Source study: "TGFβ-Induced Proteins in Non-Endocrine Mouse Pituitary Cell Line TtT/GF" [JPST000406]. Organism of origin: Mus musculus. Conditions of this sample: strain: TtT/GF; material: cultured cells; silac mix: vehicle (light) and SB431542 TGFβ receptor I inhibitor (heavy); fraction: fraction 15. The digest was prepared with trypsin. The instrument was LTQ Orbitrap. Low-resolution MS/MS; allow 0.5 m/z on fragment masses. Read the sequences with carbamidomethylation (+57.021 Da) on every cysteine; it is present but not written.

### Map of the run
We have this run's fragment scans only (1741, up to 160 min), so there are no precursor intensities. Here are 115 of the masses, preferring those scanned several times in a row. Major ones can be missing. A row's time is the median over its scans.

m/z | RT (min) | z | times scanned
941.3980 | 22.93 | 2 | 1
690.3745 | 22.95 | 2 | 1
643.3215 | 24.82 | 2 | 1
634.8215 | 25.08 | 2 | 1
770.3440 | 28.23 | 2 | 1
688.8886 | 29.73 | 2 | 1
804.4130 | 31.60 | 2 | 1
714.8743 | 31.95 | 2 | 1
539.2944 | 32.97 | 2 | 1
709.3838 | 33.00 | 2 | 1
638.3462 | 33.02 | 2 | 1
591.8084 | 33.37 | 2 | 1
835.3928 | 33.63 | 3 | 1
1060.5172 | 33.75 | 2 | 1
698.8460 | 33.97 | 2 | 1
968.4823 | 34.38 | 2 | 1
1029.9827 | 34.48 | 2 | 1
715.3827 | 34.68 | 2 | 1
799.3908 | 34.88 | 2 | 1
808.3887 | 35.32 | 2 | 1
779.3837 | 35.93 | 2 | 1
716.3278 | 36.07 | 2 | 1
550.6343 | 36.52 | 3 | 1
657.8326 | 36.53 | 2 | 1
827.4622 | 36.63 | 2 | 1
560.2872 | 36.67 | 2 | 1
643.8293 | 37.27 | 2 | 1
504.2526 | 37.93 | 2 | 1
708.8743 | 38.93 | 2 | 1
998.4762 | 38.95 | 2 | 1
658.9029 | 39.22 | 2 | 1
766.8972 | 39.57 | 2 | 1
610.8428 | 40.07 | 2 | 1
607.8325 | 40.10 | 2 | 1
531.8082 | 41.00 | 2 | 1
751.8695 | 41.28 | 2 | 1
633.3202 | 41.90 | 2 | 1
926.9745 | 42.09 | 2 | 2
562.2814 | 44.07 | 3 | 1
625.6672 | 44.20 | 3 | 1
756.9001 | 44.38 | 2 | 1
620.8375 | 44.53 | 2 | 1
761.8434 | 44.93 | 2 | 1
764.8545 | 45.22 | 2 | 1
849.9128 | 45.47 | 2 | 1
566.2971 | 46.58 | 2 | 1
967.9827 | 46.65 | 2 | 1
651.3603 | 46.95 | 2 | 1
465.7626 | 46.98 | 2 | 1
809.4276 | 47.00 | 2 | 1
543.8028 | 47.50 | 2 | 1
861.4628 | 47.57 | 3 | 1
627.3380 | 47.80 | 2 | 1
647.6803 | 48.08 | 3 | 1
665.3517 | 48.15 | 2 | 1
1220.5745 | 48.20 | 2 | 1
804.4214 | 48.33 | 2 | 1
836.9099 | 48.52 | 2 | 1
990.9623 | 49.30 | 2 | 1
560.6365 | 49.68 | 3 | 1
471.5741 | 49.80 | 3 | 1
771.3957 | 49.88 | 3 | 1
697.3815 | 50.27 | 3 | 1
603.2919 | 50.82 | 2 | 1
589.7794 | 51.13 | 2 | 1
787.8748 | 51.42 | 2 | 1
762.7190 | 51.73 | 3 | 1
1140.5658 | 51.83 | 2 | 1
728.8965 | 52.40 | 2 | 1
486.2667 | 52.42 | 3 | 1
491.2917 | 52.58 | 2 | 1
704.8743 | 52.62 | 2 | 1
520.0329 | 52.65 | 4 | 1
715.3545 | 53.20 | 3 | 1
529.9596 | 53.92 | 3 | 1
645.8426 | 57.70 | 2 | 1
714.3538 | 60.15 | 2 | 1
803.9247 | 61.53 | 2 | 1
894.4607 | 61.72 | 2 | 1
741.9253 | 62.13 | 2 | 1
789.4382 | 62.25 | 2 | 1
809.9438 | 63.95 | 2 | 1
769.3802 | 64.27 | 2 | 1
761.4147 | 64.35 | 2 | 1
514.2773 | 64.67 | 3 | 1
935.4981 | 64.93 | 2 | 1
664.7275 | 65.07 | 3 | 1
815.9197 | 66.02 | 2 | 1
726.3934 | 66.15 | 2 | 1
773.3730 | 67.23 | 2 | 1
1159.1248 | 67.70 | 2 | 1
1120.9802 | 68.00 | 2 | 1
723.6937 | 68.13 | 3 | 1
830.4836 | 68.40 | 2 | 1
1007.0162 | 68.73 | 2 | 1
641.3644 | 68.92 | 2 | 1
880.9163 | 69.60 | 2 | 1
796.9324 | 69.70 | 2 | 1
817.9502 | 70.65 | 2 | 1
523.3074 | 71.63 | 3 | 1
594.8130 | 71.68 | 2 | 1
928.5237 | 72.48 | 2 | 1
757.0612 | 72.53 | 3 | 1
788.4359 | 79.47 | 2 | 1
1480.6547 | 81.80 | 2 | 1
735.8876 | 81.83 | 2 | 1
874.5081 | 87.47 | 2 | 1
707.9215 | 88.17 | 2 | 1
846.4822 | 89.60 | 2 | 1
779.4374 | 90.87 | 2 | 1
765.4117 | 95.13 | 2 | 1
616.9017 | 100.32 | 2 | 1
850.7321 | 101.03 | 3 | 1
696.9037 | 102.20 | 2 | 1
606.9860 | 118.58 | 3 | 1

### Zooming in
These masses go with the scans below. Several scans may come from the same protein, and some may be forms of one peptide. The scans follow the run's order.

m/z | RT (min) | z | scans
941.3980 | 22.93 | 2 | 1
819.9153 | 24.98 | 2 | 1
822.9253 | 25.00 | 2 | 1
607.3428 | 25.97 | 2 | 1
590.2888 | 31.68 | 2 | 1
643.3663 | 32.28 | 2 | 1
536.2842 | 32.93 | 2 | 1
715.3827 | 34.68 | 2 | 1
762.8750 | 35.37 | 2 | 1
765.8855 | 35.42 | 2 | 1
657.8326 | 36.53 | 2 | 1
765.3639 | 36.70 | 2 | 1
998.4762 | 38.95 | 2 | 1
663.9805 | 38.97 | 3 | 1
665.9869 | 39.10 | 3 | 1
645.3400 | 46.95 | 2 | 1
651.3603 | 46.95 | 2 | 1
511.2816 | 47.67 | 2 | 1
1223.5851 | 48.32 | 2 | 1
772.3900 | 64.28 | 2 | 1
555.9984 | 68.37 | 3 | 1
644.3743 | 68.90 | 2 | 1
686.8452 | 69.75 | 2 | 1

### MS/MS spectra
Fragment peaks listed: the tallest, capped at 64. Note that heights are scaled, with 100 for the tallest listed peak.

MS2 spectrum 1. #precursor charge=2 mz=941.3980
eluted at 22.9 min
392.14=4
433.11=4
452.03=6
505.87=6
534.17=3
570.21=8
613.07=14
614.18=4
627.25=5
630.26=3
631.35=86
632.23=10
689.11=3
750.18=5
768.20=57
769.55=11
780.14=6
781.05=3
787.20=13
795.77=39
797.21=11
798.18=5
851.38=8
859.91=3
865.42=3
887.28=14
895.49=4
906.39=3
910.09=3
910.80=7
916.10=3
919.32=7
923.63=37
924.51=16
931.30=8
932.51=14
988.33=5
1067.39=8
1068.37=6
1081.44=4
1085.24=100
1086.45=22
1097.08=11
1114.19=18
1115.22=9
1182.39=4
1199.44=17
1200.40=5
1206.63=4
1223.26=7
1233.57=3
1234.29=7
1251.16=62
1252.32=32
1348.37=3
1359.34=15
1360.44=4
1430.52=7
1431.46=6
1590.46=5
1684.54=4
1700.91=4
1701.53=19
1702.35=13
Fragment assignments:
433.11 y3
534.17 y4
631.35 y5
768.20 y6
931.30 y7
988.33 y8
1085.24 y9
1199.44 y10
1359.34 y11
1430.52 y12
1590.46 y13
795.77 y13++
859.91 y14++
452.03 b3
797.21 b6
1114.19 b9
1251.16 b10
1348.37 b11
1701.53 b14
613.07 y5-H2O
750.18 y6-H2O
1067.39 y9-H2O
1182.39 y10-NH3
505.87 b4-NH3
780.14 b6-NH3
1097.08 b9-NH3
1234.29 b10-NH3
1684.54 b14-NH3
1223.26 a10
932.51 precursor-H2O++
632.23 y5 iso1
781.05 b6-NH3 iso1
798.18 b6 iso1
1115.22 b9 iso1
1200.40 y10 iso1
1252.32 b10 iso1
1360.44 y11 iso1
1702.35 b14 iso1
Top candidate: YQCACNPGYHPTHDR(+6.02) [almost certain]
From: Fibrillin-1 (Fbn1, Q61554)

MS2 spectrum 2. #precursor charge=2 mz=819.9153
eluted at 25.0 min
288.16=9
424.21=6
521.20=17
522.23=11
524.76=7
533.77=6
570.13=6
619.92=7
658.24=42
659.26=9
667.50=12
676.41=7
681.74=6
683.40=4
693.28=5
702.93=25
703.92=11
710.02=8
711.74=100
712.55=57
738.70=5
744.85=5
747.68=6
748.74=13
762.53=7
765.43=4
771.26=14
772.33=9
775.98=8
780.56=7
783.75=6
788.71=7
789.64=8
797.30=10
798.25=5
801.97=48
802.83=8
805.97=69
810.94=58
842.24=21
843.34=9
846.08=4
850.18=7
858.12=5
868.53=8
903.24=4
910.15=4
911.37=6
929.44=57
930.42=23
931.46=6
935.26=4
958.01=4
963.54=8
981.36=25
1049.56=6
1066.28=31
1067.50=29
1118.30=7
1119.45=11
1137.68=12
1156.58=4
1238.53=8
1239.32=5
Fragment assignments:
521.20 y5
658.24 y6
771.26 y7
842.24 y8
929.44 y9
1066.28 y10
533.77 y10++
1137.68 y11
1238.53 y12
619.92 y12++
676.41 y13++
711.74 y14++
288.16 b3
797.30 b8
868.53 b9
981.36 b10
1118.30 b11
911.37 y9-H2O
1049.56 y10-NH3
1119.45 y11-H2O
667.50 y13-H2O++
702.93 y14-H2O++
850.18 b9-H2O
963.54 b10-H2O
810.94 precursor-H2O++
659.26 y6 iso1
798.25 b8 iso1
843.34 y8 iso1
930.42 y9 iso1
Top candidate: TDALTAHSAIHGTTSR [almost certain]
From: SUN domain-containing protein 1 (Sun1, Q9D666)

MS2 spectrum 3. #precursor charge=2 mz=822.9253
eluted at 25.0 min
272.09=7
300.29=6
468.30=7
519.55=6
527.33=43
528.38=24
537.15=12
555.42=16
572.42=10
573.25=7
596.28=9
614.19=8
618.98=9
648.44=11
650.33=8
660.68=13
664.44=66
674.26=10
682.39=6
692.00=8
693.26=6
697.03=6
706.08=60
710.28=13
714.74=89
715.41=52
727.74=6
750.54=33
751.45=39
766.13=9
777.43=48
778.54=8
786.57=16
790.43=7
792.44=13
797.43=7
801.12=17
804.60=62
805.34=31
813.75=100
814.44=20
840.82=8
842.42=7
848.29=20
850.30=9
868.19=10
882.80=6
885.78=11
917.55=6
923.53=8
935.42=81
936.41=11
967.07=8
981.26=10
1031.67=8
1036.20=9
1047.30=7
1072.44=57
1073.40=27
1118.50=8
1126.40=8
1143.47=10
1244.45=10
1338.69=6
Compared with scan 2, the neutral mass is about 6.02 Da heavier. Shared peaks include scan 2's b8, b9, b10 and b11. Moved by the same mass: that scan's y5 to 527.33, y6 to 664.44, y7 to 777.43, y8 to 848.29, y9 to 935.42.
Fragment assignments:
527.33 y5
664.44 y6
777.43 y7
848.29 y8
935.42 y9
468.30 y9++
1072.44 y10
1143.47 y11
572.42 y11++
1244.45 y12
714.74 y14++
710.28 b7
797.43 b8
868.19 b9
981.26 b10
1118.50 b11
917.55 y9-H2O
1126.40 y11-NH3
693.26 b7-NH3
850.30 b9-H2O
682.39 a7
813.75 precursor-H2O++
778.54 y7 iso1
936.41 y9 iso1
1073.40 y10 iso1
Top candidate: TDALTAHSAIHGTTSR(+6.02) [almost certain]
From: SUN domain-containing protein 1 (Sun1, Q9D666)

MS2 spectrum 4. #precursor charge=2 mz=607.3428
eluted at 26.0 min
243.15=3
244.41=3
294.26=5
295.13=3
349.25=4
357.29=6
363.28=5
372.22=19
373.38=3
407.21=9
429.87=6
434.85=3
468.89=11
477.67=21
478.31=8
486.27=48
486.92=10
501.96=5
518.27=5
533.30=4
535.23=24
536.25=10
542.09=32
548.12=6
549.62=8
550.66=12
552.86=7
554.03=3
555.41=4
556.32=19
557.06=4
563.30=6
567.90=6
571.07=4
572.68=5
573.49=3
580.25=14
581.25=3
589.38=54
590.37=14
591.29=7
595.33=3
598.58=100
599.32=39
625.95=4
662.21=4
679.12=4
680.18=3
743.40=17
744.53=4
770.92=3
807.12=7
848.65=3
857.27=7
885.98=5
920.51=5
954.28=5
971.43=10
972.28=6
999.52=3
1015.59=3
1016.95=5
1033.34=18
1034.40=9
Fragment assignments:
294.26 y2
407.21 y3
535.23 y4
743.40 y6
372.22 y6++
971.43 y8
486.27 y8++
550.66 y9++
243.15 b2
679.12 b6
1033.34 b9
518.27 y4-NH3
662.21 b6-NH3
598.58 precursor-H2O++
599.32 precursor-NH3++
536.25 y4 iso1
744.53 y6 iso1
972.28 y8 iso1
1034.40 b9 iso1
Top candidate: LENNHAQLLR(+6.02) [almost certain]
From: Caveolae-associated protein 2 (Cavin2, Q63918)

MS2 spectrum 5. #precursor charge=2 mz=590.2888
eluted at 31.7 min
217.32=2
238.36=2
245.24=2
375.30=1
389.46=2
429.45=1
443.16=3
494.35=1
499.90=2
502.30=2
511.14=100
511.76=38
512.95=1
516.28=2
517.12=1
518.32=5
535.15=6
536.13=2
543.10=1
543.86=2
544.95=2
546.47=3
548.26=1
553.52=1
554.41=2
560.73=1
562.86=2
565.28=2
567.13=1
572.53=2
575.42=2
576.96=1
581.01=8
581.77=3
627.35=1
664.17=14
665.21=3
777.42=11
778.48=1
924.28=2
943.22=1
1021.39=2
Fragment assignments:
535.15 y4
664.17 y5
777.42 y6
511.14 y8++
516.28 b5
518.32 y4-NH3
581.01 precursor-H2O++
536.13 y4 iso1
665.21 y5 iso1
778.48 y6 iso1
Top candidate: SAPFIECHGR(+6.02) [almost certain]
From: Collagen alpha-1(IV) chain (Col4a1, P02463)

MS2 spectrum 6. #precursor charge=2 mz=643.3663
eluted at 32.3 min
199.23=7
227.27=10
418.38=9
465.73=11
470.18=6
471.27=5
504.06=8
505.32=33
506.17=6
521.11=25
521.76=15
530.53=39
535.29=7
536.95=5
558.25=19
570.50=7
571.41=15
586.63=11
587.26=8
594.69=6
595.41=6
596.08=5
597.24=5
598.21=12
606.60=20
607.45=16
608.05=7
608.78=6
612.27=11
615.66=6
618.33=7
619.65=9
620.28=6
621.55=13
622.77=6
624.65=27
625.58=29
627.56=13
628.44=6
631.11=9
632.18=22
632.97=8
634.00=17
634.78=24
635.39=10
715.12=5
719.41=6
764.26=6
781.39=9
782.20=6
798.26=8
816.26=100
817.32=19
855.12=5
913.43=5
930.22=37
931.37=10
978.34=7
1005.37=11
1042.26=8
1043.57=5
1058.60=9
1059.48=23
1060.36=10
Fragment assignments:
505.32 y4
618.33 y5
719.41 y6
816.26 y7
930.22 y8
465.73 y8++
1059.48 y9
530.53 y9++
586.63 y10++
227.27 b2
470.18 b4
781.39 b7
1005.37 b9
798.26 y7-H2O
913.43 y8-NH3
764.26 b7-NH3
199.23 a2
506.17 y4 iso1
782.20 b7 iso1
817.32 y7 iso1
931.37 y8 iso1
1060.36 y9 iso1
Top candidate: LLENPTISHQK(+6.02) [almost certain]
From: Condensin complex subunit 1 (Ncapd2, Q8K2Z4)

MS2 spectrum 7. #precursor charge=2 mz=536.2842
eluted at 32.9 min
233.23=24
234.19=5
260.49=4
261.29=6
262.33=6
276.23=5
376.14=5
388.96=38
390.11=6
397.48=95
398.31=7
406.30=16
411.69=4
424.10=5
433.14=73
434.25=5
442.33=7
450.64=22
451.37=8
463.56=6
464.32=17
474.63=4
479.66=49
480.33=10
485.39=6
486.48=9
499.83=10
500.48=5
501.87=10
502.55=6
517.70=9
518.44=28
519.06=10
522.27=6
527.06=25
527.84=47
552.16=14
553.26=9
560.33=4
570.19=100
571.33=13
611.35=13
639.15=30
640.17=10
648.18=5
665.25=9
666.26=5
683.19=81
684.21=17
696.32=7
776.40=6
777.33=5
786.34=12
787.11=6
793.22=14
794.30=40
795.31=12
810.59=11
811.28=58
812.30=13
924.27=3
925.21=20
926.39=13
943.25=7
Fragment assignments:
376.14 y3
433.14 y4
570.19 y5
683.19 y6
811.28 y7
406.30 y7++
479.66 y8++
388.96 b3
639.15 b5
696.32 b6
925.21 b8
552.16 y5-H2O
665.25 y6-H2O
793.22 b7-NH3 or y7-H2O
527.06 precursor-H2O++
390.11 b3 iso1
434.25 y4 iso1
571.33 y5 iso1
640.17 b5 iso1
684.21 y6 iso1
812.30 y7 iso1
926.39 b8 iso1
Top candidate: LFQIHGNDK [almost certain]
From: Advillin (Avil, O88398)

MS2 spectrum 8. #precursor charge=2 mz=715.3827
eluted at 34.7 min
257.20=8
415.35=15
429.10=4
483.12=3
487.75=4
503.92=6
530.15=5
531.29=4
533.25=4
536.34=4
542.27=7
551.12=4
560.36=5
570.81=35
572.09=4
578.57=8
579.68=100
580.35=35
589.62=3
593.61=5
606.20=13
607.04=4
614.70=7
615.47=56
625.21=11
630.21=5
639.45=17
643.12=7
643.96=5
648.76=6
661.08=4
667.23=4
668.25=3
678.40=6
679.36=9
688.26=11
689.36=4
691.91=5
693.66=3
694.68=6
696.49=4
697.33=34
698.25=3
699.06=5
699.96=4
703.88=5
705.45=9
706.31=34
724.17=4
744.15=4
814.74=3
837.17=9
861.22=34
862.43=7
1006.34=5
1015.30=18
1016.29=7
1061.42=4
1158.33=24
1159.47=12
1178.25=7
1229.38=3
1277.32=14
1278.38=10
Fragment assignments:
415.35 y3
530.15 y4
667.23 y5
724.17 y6
861.22 y7
487.75 y8++
1061.42 y9
1158.33 y10
579.68 y10++
1229.38 y11
615.47 y11++
1015.30 b10
1178.25 b11
1277.32 b12
639.45 b12++
570.81 y10-H2O++
606.20 y11-H2O++
551.12 b6-H2O
688.26 b7-H2O
689.36 b7-H2O iso1
1016.29 b10 iso1
1159.47 y10 iso1
1278.38 b12 iso1
Top candidate: SLAPSIHGHDYVK(+6.02) [almost certain]
From: DNA replication licensing factor MCM3 (Mcm3, P25206)

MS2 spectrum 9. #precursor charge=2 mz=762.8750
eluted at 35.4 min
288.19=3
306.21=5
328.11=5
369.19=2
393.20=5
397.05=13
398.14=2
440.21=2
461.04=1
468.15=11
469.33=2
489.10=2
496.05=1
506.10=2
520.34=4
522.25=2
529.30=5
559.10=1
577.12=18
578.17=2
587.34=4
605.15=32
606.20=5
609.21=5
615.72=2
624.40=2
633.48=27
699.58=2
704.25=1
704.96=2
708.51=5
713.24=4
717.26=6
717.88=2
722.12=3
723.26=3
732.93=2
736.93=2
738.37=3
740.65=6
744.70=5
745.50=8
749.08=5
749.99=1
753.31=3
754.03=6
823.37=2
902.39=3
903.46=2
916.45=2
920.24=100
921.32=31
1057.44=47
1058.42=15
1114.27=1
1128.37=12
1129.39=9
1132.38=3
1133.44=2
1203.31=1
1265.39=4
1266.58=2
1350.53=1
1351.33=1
Fragment assignments:
393.20 y3
609.21 y5
722.12 y6
920.24 y8
1057.44 y9
529.30 y9++
1128.37 y10
1265.39 y11
633.48 y11++
713.24 y12++
397.05 b3
468.15 b4
605.15 b5
1132.38 b10
1350.53 b12
902.39 y8-H2O
587.34 b5-H2O
369.19 a3
577.12 a5
398.14 b3 iso1
469.33 b4 iso1
606.20 b5 iso1
903.46 y8-H2O iso1
921.32 y8 iso1
1058.42 y9 iso1
1129.39 y10 iso1
1133.44 b10 iso1
1266.58 y11 iso1
Top candidate: VCHAHPTLSEAFR [almost certain]
From: Dihydrolipoyl dehydrogenase, mitochondrial (Dld, O08749)

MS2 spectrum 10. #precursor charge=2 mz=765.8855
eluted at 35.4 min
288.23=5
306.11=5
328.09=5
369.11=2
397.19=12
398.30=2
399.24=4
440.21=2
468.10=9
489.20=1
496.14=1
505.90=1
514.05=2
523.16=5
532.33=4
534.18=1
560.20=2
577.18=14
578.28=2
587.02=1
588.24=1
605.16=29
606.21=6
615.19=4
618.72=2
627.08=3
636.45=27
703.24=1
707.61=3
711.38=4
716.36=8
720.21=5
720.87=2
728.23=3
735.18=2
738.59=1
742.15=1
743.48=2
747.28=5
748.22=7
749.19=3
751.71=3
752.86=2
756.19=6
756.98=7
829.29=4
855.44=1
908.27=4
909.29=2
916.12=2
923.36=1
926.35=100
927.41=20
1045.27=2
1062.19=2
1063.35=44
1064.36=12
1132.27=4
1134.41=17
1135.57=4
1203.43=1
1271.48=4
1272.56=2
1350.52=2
Relative to scan 9, the neutral mass is about 6.02 Da heavier. The peaks in common include scan 9's b3, b4, b5, b10 and b12. Moved by the same mass: that scan's y3 to 399.24, y5 to 615.19, y6 to 728.23, y8 to 926.35, y9 to 1063.35.
Fragment assignments:
328.09 y2
399.24 y3
615.19 y5
728.23 y6
829.29 y7
926.35 y8
1063.35 y9
532.33 y9++
1134.41 y10
1271.48 y11
636.45 y11++
716.36 y12++
397.19 b3
468.10 b4
605.16 b5
1132.27 b10
1203.43 b11
1350.52 b12
523.16 y9-H2O++
369.11 a3
577.18 a5
756.98 precursor-H2O++
398.30 b3 iso1
606.21 b5 iso1
927.41 y8 iso1
1064.36 y9 iso1
1135.57 y10 iso1
1272.56 y11 iso1
Top candidate: VCHAHPTLSEAFR(+6.02) [almost certain]
From: Dihydrolipoyl dehydrogenase, mitochondrial (Dld, O08749)

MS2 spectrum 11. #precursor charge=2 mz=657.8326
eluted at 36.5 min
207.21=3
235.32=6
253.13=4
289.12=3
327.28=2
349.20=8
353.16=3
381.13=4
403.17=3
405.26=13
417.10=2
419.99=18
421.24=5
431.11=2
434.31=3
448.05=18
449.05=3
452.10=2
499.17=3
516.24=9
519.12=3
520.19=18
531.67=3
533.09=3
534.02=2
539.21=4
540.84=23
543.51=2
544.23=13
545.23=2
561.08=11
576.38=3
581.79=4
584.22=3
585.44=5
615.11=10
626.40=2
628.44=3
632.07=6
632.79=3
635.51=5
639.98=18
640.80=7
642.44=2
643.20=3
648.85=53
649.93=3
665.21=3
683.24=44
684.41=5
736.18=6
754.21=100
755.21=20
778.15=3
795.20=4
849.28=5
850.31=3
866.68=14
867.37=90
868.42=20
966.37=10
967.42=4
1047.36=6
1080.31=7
Fragment assignments:
405.26 y3
520.19 y4
683.24 y5
754.21 y6
867.37 y7
966.37 y8
1080.31 y9
540.84 y9++
349.20 b3
448.05 b4
561.08 b5
795.20 b7
1047.36 b9
665.21 y5-H2O
736.18 y6-H2O
849.28 y7-H2O
431.11 b4-NH3
544.23 b5-NH3
615.11 b6-NH3
419.99 a4
648.85 precursor-H2O++
449.05 b4 iso1
545.23 b5-NH3 iso1
684.41 y5 iso1
755.21 y6 iso1
868.42 y7 iso1
967.42 y8 iso1
Top candidate: YANVIAYDHSR(+6.02) [almost certain]
From: Receptor-type tyrosine-protein phosphatase S (Ptprs, B0V2N1) (or a close relative)

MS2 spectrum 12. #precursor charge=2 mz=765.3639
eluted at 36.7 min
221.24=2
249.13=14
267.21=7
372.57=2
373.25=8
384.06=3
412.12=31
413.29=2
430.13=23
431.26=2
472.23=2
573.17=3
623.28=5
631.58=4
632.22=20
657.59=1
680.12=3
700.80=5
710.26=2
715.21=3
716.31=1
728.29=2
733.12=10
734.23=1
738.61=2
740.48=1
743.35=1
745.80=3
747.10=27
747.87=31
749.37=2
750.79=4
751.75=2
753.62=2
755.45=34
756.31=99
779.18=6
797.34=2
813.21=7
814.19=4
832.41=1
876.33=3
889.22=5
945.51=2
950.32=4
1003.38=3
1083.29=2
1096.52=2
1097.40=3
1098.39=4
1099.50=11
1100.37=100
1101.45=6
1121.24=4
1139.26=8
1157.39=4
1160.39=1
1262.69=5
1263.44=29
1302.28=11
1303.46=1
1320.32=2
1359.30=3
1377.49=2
Fragment assignments:
373.25 y3
573.17 y5
733.12 y6
889.22 y8
1003.38 y9
1100.37 y10
1263.44 y11
632.22 y11++
700.80 y12++
430.13 b3
797.34 b7
1157.39 b10
1320.32 b11
1377.49 b12
715.21 y6-H2O
249.13 b2-H2O
412.12 b3-H2O
680.12 b6-H2O
779.18 b7-H2O
1139.26 b10-H2O
1302.28 b11-H2O
1359.30 b12-H2O
756.31 precursor-H2O++
413.29 b3-H2O iso1
431.26 b3 iso1
734.23 y6 iso1
1101.45 y10 iso1
Top candidate: EHYPNGVCTVYGK(+6.02) [almost certain]
From: F-actin-capping protein subunit alpha-2 (Capza2, P47754)

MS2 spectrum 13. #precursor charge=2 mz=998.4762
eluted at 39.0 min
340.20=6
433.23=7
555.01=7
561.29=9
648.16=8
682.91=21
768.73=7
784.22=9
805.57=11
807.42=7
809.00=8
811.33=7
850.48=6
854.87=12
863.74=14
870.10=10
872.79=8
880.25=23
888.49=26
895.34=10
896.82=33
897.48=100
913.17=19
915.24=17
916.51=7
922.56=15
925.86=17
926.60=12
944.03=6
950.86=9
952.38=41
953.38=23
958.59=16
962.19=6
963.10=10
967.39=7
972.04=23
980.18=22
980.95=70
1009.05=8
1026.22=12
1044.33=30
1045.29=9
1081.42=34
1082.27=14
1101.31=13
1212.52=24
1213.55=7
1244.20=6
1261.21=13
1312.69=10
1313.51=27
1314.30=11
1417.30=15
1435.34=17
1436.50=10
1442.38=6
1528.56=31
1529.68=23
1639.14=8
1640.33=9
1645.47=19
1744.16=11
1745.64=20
Fragment assignments:
561.29 y5
895.34 y8
952.38 y9
1081.42 y10
1212.52 y11
1313.51 y12
1528.56 y14
897.48 y16++
963.10 y17++
340.20 b3
555.01 b5
784.22 b7
915.24 b8
1044.33 b9
1101.31 b10
1261.21 b11
1435.34 b13
1645.47 b15
872.79 b16++
888.49 y16-H2O++
1026.22 b9-H2O
1244.20 b11-NH3
1417.30 b13-H2O
648.16 y6 or y12-H2O++
953.38 y9 iso1
1045.29 b9 iso1
1082.27 y10 iso1
1213.55 y11 iso1
1436.50 b13 iso1
1529.68 y14 iso1
Top candidate: AMHQSQTMEGCSSPIVVK(+6.02) [almost certain]
From: CUGBP Elav-like family member 2 (Celf2, Q9Z0H4)

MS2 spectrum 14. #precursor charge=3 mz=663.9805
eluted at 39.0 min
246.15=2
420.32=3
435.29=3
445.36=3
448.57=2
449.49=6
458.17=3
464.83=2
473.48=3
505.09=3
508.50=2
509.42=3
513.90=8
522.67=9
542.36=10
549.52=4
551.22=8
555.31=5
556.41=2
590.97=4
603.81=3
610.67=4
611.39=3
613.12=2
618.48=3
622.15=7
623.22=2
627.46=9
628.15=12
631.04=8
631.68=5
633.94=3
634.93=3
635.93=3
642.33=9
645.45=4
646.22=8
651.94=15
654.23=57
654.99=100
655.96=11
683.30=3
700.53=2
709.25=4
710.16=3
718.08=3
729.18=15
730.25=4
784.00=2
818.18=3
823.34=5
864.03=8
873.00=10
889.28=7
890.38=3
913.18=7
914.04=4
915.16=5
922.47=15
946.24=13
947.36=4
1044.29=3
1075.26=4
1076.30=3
Compared with scan 13, this peptide measures about 6.02 Da lighter. Shared peaks include scan 13's b8, b9 and b16++. Shifted by that mass: that scan's y5 to 555.31, y8 to 889.28, y9 to 946.24, y10 to 1075.26.
Fragment assignments:
246.15 y2
555.31 y5
642.33 y6
729.18 y7
889.28 y8
946.24 y9
1075.26 y10
603.81 y11++
654.23 y12++
915.16 b8
1044.29 b9
522.67 b9++
551.22 b10++
631.04 b11++
823.34 b15++
873.00 b16++
922.47 b17++
654.99 a6
513.90 b9-H2O++ or b9-NH3++
556.41 y5 iso1
730.25 y7 iso1
890.38 y8 iso1
947.36 y9 iso1
1076.30 y10 iso1
Top candidate: AMHQSQTMEGCSSPIVVK [almost certain]
From: CUGBP Elav-like family member 2 (Celf2, Q9Z0H4)

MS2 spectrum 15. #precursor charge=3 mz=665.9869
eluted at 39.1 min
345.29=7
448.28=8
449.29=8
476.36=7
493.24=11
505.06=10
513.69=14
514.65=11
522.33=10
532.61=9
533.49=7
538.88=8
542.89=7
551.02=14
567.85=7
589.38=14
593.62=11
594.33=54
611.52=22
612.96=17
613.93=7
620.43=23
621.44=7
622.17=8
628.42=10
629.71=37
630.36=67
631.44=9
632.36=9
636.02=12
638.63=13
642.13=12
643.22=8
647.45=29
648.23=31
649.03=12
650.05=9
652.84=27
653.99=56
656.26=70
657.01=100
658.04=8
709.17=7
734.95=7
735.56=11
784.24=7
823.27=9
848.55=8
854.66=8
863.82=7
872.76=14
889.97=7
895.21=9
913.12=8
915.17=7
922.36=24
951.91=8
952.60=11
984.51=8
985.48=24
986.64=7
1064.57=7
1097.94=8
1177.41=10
Relative to scan 14, the neutral mass is about 6.02 Da heavier. Recurring here: scan 14's b15++ and b17++. Moved by the same mass, divided by the ion's charge: that scan's y6 to 648.23, y7 to 735.56, y9 to 952.60, y12++ to 657.01.
Fragment assignments:
648.23 y6
735.56 y7
448.28 y8++
952.60 y9
657.01 y12++
784.24 b7
823.27 b15++
922.36 b17++
1064.57 y10-NH3
Top candidate: AMHQSQTMEGCSSPIVVK(+6.02) [almost certain]
From: CUGBP Elav-like family member 2 (Celf2, Q9Z0H4)

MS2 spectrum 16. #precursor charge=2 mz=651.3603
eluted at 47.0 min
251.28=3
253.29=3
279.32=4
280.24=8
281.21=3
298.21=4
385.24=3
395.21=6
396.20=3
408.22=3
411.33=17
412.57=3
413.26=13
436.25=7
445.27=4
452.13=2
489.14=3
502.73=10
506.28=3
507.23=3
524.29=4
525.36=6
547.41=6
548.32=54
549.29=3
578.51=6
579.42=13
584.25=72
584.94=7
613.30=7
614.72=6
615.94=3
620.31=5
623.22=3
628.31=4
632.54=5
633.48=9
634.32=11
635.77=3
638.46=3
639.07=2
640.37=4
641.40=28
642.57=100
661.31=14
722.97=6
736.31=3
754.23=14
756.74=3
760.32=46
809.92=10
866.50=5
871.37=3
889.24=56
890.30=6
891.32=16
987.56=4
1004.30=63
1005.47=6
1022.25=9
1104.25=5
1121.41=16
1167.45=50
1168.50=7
Fragment assignments:
411.33 y3
548.32 y4
661.31 y5
760.32 y6
889.24 y7
445.27 y7++
1004.30 y8
1167.45 y9
584.25 y9++
298.21 b2
413.26 b3
641.40 b5
754.23 b6
891.32 b7
1022.25 b8
1121.41 b9
871.37 y7-H2O
395.21 b3-H2O
623.22 b5-H2O
736.31 b6-H2O
280.24 y2 or b2-H2O
502.73 y8++ or b8-H2O++
642.57 precursor-H2O++
549.29 y4 iso1
890.30 y7 iso1
1168.50 y9 iso1
Top candidate: K(+6.02)YDEVLHMVR(+6.02) [almost certain]
From: Coatomer subunit alpha (Copa, Q8CIE6)

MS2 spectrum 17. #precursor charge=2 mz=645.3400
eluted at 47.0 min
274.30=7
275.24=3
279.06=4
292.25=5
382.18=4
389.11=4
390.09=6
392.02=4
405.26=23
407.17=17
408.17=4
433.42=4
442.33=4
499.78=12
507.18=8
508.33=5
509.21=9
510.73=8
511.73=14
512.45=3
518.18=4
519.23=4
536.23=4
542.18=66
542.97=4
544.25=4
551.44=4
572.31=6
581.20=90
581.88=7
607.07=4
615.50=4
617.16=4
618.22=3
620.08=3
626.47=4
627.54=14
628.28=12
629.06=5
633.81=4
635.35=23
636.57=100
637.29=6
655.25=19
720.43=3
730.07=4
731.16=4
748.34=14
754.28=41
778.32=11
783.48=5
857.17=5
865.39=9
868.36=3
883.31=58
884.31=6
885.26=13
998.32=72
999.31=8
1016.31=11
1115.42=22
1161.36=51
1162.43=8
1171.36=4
Fragment assignments:
405.26 y3
542.18 y4
655.25 y5
754.28 y6
883.31 y7
998.32 y8
1161.36 y9
581.20 y9++
407.17 b3
536.23 b4
635.35 b5
748.34 b6
885.26 b7
1016.31 b8
1115.42 b9
865.39 y7-H2O
389.11 b3-H2O
390.09 b3-NH3
518.18 b4-H2O
617.16 b5-H2O
868.36 b7-NH3
499.78 y8++ or b8-H2O++
636.57 precursor-H2O++
408.17 b3 iso1
884.31 y7 iso1
1162.43 y9 iso1
Top candidate: KYDEVLHMVR [almost certain]
From: Coatomer subunit alpha (Copa, Q8CIE6)

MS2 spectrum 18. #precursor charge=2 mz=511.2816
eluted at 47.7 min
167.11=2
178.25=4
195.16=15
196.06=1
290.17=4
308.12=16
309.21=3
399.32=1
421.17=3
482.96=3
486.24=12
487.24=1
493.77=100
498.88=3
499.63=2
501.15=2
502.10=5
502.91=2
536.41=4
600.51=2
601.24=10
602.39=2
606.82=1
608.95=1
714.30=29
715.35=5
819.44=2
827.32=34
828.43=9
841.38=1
Fragment assignments:
486.24 y4
601.24 y5
714.30 y6
827.32 y7
482.96 y8++
195.16 b2
308.12 b3
421.17 b4
536.41 b5
841.38 b8
290.17 b3-H2O
502.10 precursor-H2O++
487.24 y4 iso1
602.39 y5 iso1
715.35 y6 iso1
828.43 y7 iso1
Top candidate: GHLLDSFAR(+6.02) [almost certain]
From: Xaa-Pro aminopeptidase 1 (Xpnpep1, Q6P1B1)

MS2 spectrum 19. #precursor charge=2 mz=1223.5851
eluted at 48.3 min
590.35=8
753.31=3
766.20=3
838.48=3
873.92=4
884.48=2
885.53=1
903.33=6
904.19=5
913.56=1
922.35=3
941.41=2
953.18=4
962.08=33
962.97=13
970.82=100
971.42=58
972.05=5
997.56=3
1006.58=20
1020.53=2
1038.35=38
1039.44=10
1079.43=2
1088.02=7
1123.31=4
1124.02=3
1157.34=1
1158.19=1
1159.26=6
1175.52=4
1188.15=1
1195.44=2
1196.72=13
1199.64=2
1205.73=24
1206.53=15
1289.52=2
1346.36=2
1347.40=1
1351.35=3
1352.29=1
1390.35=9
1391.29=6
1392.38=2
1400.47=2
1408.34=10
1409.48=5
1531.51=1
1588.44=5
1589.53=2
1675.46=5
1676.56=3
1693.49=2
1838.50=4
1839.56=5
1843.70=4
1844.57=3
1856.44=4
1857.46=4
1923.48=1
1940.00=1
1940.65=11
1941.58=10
Fragment assignments:
590.35 y6
1038.35 y10
1175.52 y11
1289.52 y12
766.20 y14++
1588.44 y15
873.92 y17++
1843.70 y18
922.35 y18++
1940.65 y19
970.82 y19++
1006.58 y20++
1088.02 y21++
1123.31 y22++
1408.34 b14
1693.49 b17
1856.44 b18
962.08 y19-H2O++
1390.35 b14-H2O
1838.50 b18-H2O
1839.56 b18-NH3
1039.44 y10 iso1
1409.48 b14 iso1
1589.53 y15 iso1
1844.57 y18 iso1
1857.46 b18 iso1
1941.58 y19 iso1
Top candidate: EAAYAPPASGNQNHPGMYPVSGPK(+6.02) [almost certain]
From: Lipoma-preferred partner homolog (Lpp, Q8BFW7)

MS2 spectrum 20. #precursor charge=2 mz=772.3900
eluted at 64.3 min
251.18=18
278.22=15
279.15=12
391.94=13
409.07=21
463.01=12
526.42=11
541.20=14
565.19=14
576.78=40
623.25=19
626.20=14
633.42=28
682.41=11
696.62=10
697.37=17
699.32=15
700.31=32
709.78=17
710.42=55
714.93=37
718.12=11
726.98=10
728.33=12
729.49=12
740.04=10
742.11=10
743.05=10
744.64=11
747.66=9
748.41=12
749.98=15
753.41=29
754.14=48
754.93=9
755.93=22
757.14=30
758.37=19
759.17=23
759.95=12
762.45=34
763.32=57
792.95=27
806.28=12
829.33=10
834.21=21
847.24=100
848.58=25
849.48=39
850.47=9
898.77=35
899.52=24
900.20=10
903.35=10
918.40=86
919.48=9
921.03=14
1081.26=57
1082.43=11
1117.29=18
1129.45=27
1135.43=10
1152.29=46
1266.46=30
Fragment assignments:
278.22 y2
409.07 y3
623.25 y5
710.42 y6
847.24 y7
918.40 y8
1081.26 y9
541.20 y9++
1152.29 y10
576.78 y10++
633.42 y11++
714.93 y12++
391.94 b3
463.01 b4
626.20 b5
697.37 b6
834.21 b7
1135.43 b10
1266.46 b11
829.33 y7-H2O
903.35 b8-H2O
1117.29 b10-H2O
763.32 precursor-H2O++
919.48 y8 iso1
1082.43 y9 iso1
Top candidate: DYIAYAHSTIMPR(+6.02) [almost certain]
From: DNA replication licensing factor MCM4 (Mcm4, P49717)

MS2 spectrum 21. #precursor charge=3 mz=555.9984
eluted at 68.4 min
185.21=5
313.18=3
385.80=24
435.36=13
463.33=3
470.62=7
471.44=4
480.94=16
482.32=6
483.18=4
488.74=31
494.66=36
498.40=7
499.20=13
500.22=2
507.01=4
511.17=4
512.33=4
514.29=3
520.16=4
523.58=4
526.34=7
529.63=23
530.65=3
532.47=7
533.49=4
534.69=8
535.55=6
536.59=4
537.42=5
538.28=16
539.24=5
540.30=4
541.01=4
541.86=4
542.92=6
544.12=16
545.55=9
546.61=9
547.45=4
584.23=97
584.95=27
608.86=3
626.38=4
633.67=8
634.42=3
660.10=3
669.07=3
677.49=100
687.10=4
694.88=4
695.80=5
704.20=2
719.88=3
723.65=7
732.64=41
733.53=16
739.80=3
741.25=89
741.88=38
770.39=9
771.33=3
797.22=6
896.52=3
Fragment assignments:
770.39 y6
385.80 y6++
435.36 y7++
584.23 y10++
633.67 y11++
677.49 y12++
741.25 y13++
494.66 y13+++
185.21 b2
313.18 b3
499.20 b5
896.52 b9
732.64 y13-H2O++
500.22 b5 iso1
771.33 y6 iso1
Top candidate: ALQSVVQAVPLHELR(+6.02) [almost certain]
From: 26S proteasome non-ATPase regulatory subunit 5 (Psmd5, Q8BJY1)

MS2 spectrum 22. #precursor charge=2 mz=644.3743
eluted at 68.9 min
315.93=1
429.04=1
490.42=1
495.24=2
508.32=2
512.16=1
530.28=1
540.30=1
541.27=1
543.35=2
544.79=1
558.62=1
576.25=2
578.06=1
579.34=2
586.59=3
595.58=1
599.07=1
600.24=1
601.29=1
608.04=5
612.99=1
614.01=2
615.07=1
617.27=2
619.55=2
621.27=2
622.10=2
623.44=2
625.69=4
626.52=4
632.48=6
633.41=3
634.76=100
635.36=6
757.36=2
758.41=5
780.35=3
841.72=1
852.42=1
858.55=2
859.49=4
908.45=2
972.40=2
Fragment assignments:
621.27 y5
758.41 y6
859.49 y7
972.40 y8
543.35 y9++
780.35 b7
908.45 b8
635.36 precursor-H2O++
Top candidate: DSLLTHIQNLK(+6.02) [almost certain]
From: Transportin-3 (Tnpo3, Q6P2B1)

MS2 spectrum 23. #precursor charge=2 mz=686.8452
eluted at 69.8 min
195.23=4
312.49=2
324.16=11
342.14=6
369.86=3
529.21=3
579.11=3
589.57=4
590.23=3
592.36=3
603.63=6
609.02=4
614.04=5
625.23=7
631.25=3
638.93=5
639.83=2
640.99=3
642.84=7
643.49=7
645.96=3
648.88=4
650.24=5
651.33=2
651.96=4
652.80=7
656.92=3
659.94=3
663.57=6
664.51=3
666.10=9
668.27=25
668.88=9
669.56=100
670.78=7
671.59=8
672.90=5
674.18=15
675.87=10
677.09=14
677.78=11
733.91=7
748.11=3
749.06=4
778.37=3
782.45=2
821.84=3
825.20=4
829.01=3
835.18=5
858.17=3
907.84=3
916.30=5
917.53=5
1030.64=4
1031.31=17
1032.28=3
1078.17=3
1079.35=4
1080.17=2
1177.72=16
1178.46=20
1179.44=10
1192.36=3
Fragment assignments:
625.23 y5
916.30 y7
1031.31 y8
1178.46 y9
342.14 b3
748.11 b6
835.18 b7
1192.36 b10
324.16 b3-H2O
677.78 precursor-H2O++
1032.28 y8 iso1
1179.44 y9 iso1
Top candidate: GHFDYQSLLMR(+6.02) [almost certain]
From: Ubiquitin-conjugating enzyme E2 Z (Ube2z, Q3UE37)

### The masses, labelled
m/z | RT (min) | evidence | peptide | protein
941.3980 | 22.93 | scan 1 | YQCACNPGYHPTHDR(+6.02) | Fbn1
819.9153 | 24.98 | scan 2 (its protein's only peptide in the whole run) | TDALTAHSAIHGTTSR | Sun1 (rests on one peptide)
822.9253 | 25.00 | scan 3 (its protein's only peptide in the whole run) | TDALTAHSAIHGTTSR(+6.02) | Sun1 (rests on one peptide)
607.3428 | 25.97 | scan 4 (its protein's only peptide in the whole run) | LENNHAQLLR(+6.02) | Cavin2 (rests on one peptide)
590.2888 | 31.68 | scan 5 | SAPFIECHGR(+6.02) | Col4a1
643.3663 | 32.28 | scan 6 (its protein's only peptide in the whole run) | LLENPTISHQK(+6.02) | Ncapd2 (rests on one peptide)
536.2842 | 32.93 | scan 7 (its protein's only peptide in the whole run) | LFQIHGNDK | Avil (rests on one peptide)
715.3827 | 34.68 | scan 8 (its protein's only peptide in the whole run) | SLAPSIHGHDYVK(+6.02) | Mcm3 (rests on one peptide)
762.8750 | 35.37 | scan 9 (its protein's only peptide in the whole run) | VCHAHPTLSEAFR | Dld (rests on one peptide)
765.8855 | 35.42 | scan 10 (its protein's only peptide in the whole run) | VCHAHPTLSEAFR(+6.02) | Dld (rests on one peptide)
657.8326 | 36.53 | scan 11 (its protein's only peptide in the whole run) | YANVIAYDHSR(+6.02) | Ptprs (or a close relative) (rests on one peptide)
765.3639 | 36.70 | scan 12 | EHYPNGVCTVYGK(+6.02) | Capza2
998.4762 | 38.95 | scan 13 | AMHQSQTMEGCSSPIVVK(+6.02) | Celf2
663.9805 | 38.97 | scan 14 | AMHQSQTMEGCSSPIVVK | Celf2
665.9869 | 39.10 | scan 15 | AMHQSQTMEGCSSPIVVK(+6.02) | Celf2
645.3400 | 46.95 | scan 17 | KYDEVLHMVR | Copa
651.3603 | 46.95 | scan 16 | K(+6.02)YDEVLHMVR(+6.02) | Copa
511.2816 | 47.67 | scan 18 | GHLLDSFAR(+6.02) | Xpnpep1
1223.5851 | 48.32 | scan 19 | EAAYAPPASGNQNHPGMYPVSGPK(+6.02) | Lpp
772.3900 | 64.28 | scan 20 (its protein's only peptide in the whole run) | DYIAYAHSTIMPR(+6.02) | Mcm4 (rests on one peptide)
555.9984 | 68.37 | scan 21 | ALQSVVQAVPLHELR(+6.02) | Psmd5
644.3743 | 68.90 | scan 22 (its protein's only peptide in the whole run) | DSLLTHIQNLK(+6.02) | Tnpo3 (rests on one peptide)
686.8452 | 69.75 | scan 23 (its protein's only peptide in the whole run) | GHFDYQSLLMR(+6.02) | Ube2z (rests on one peptide)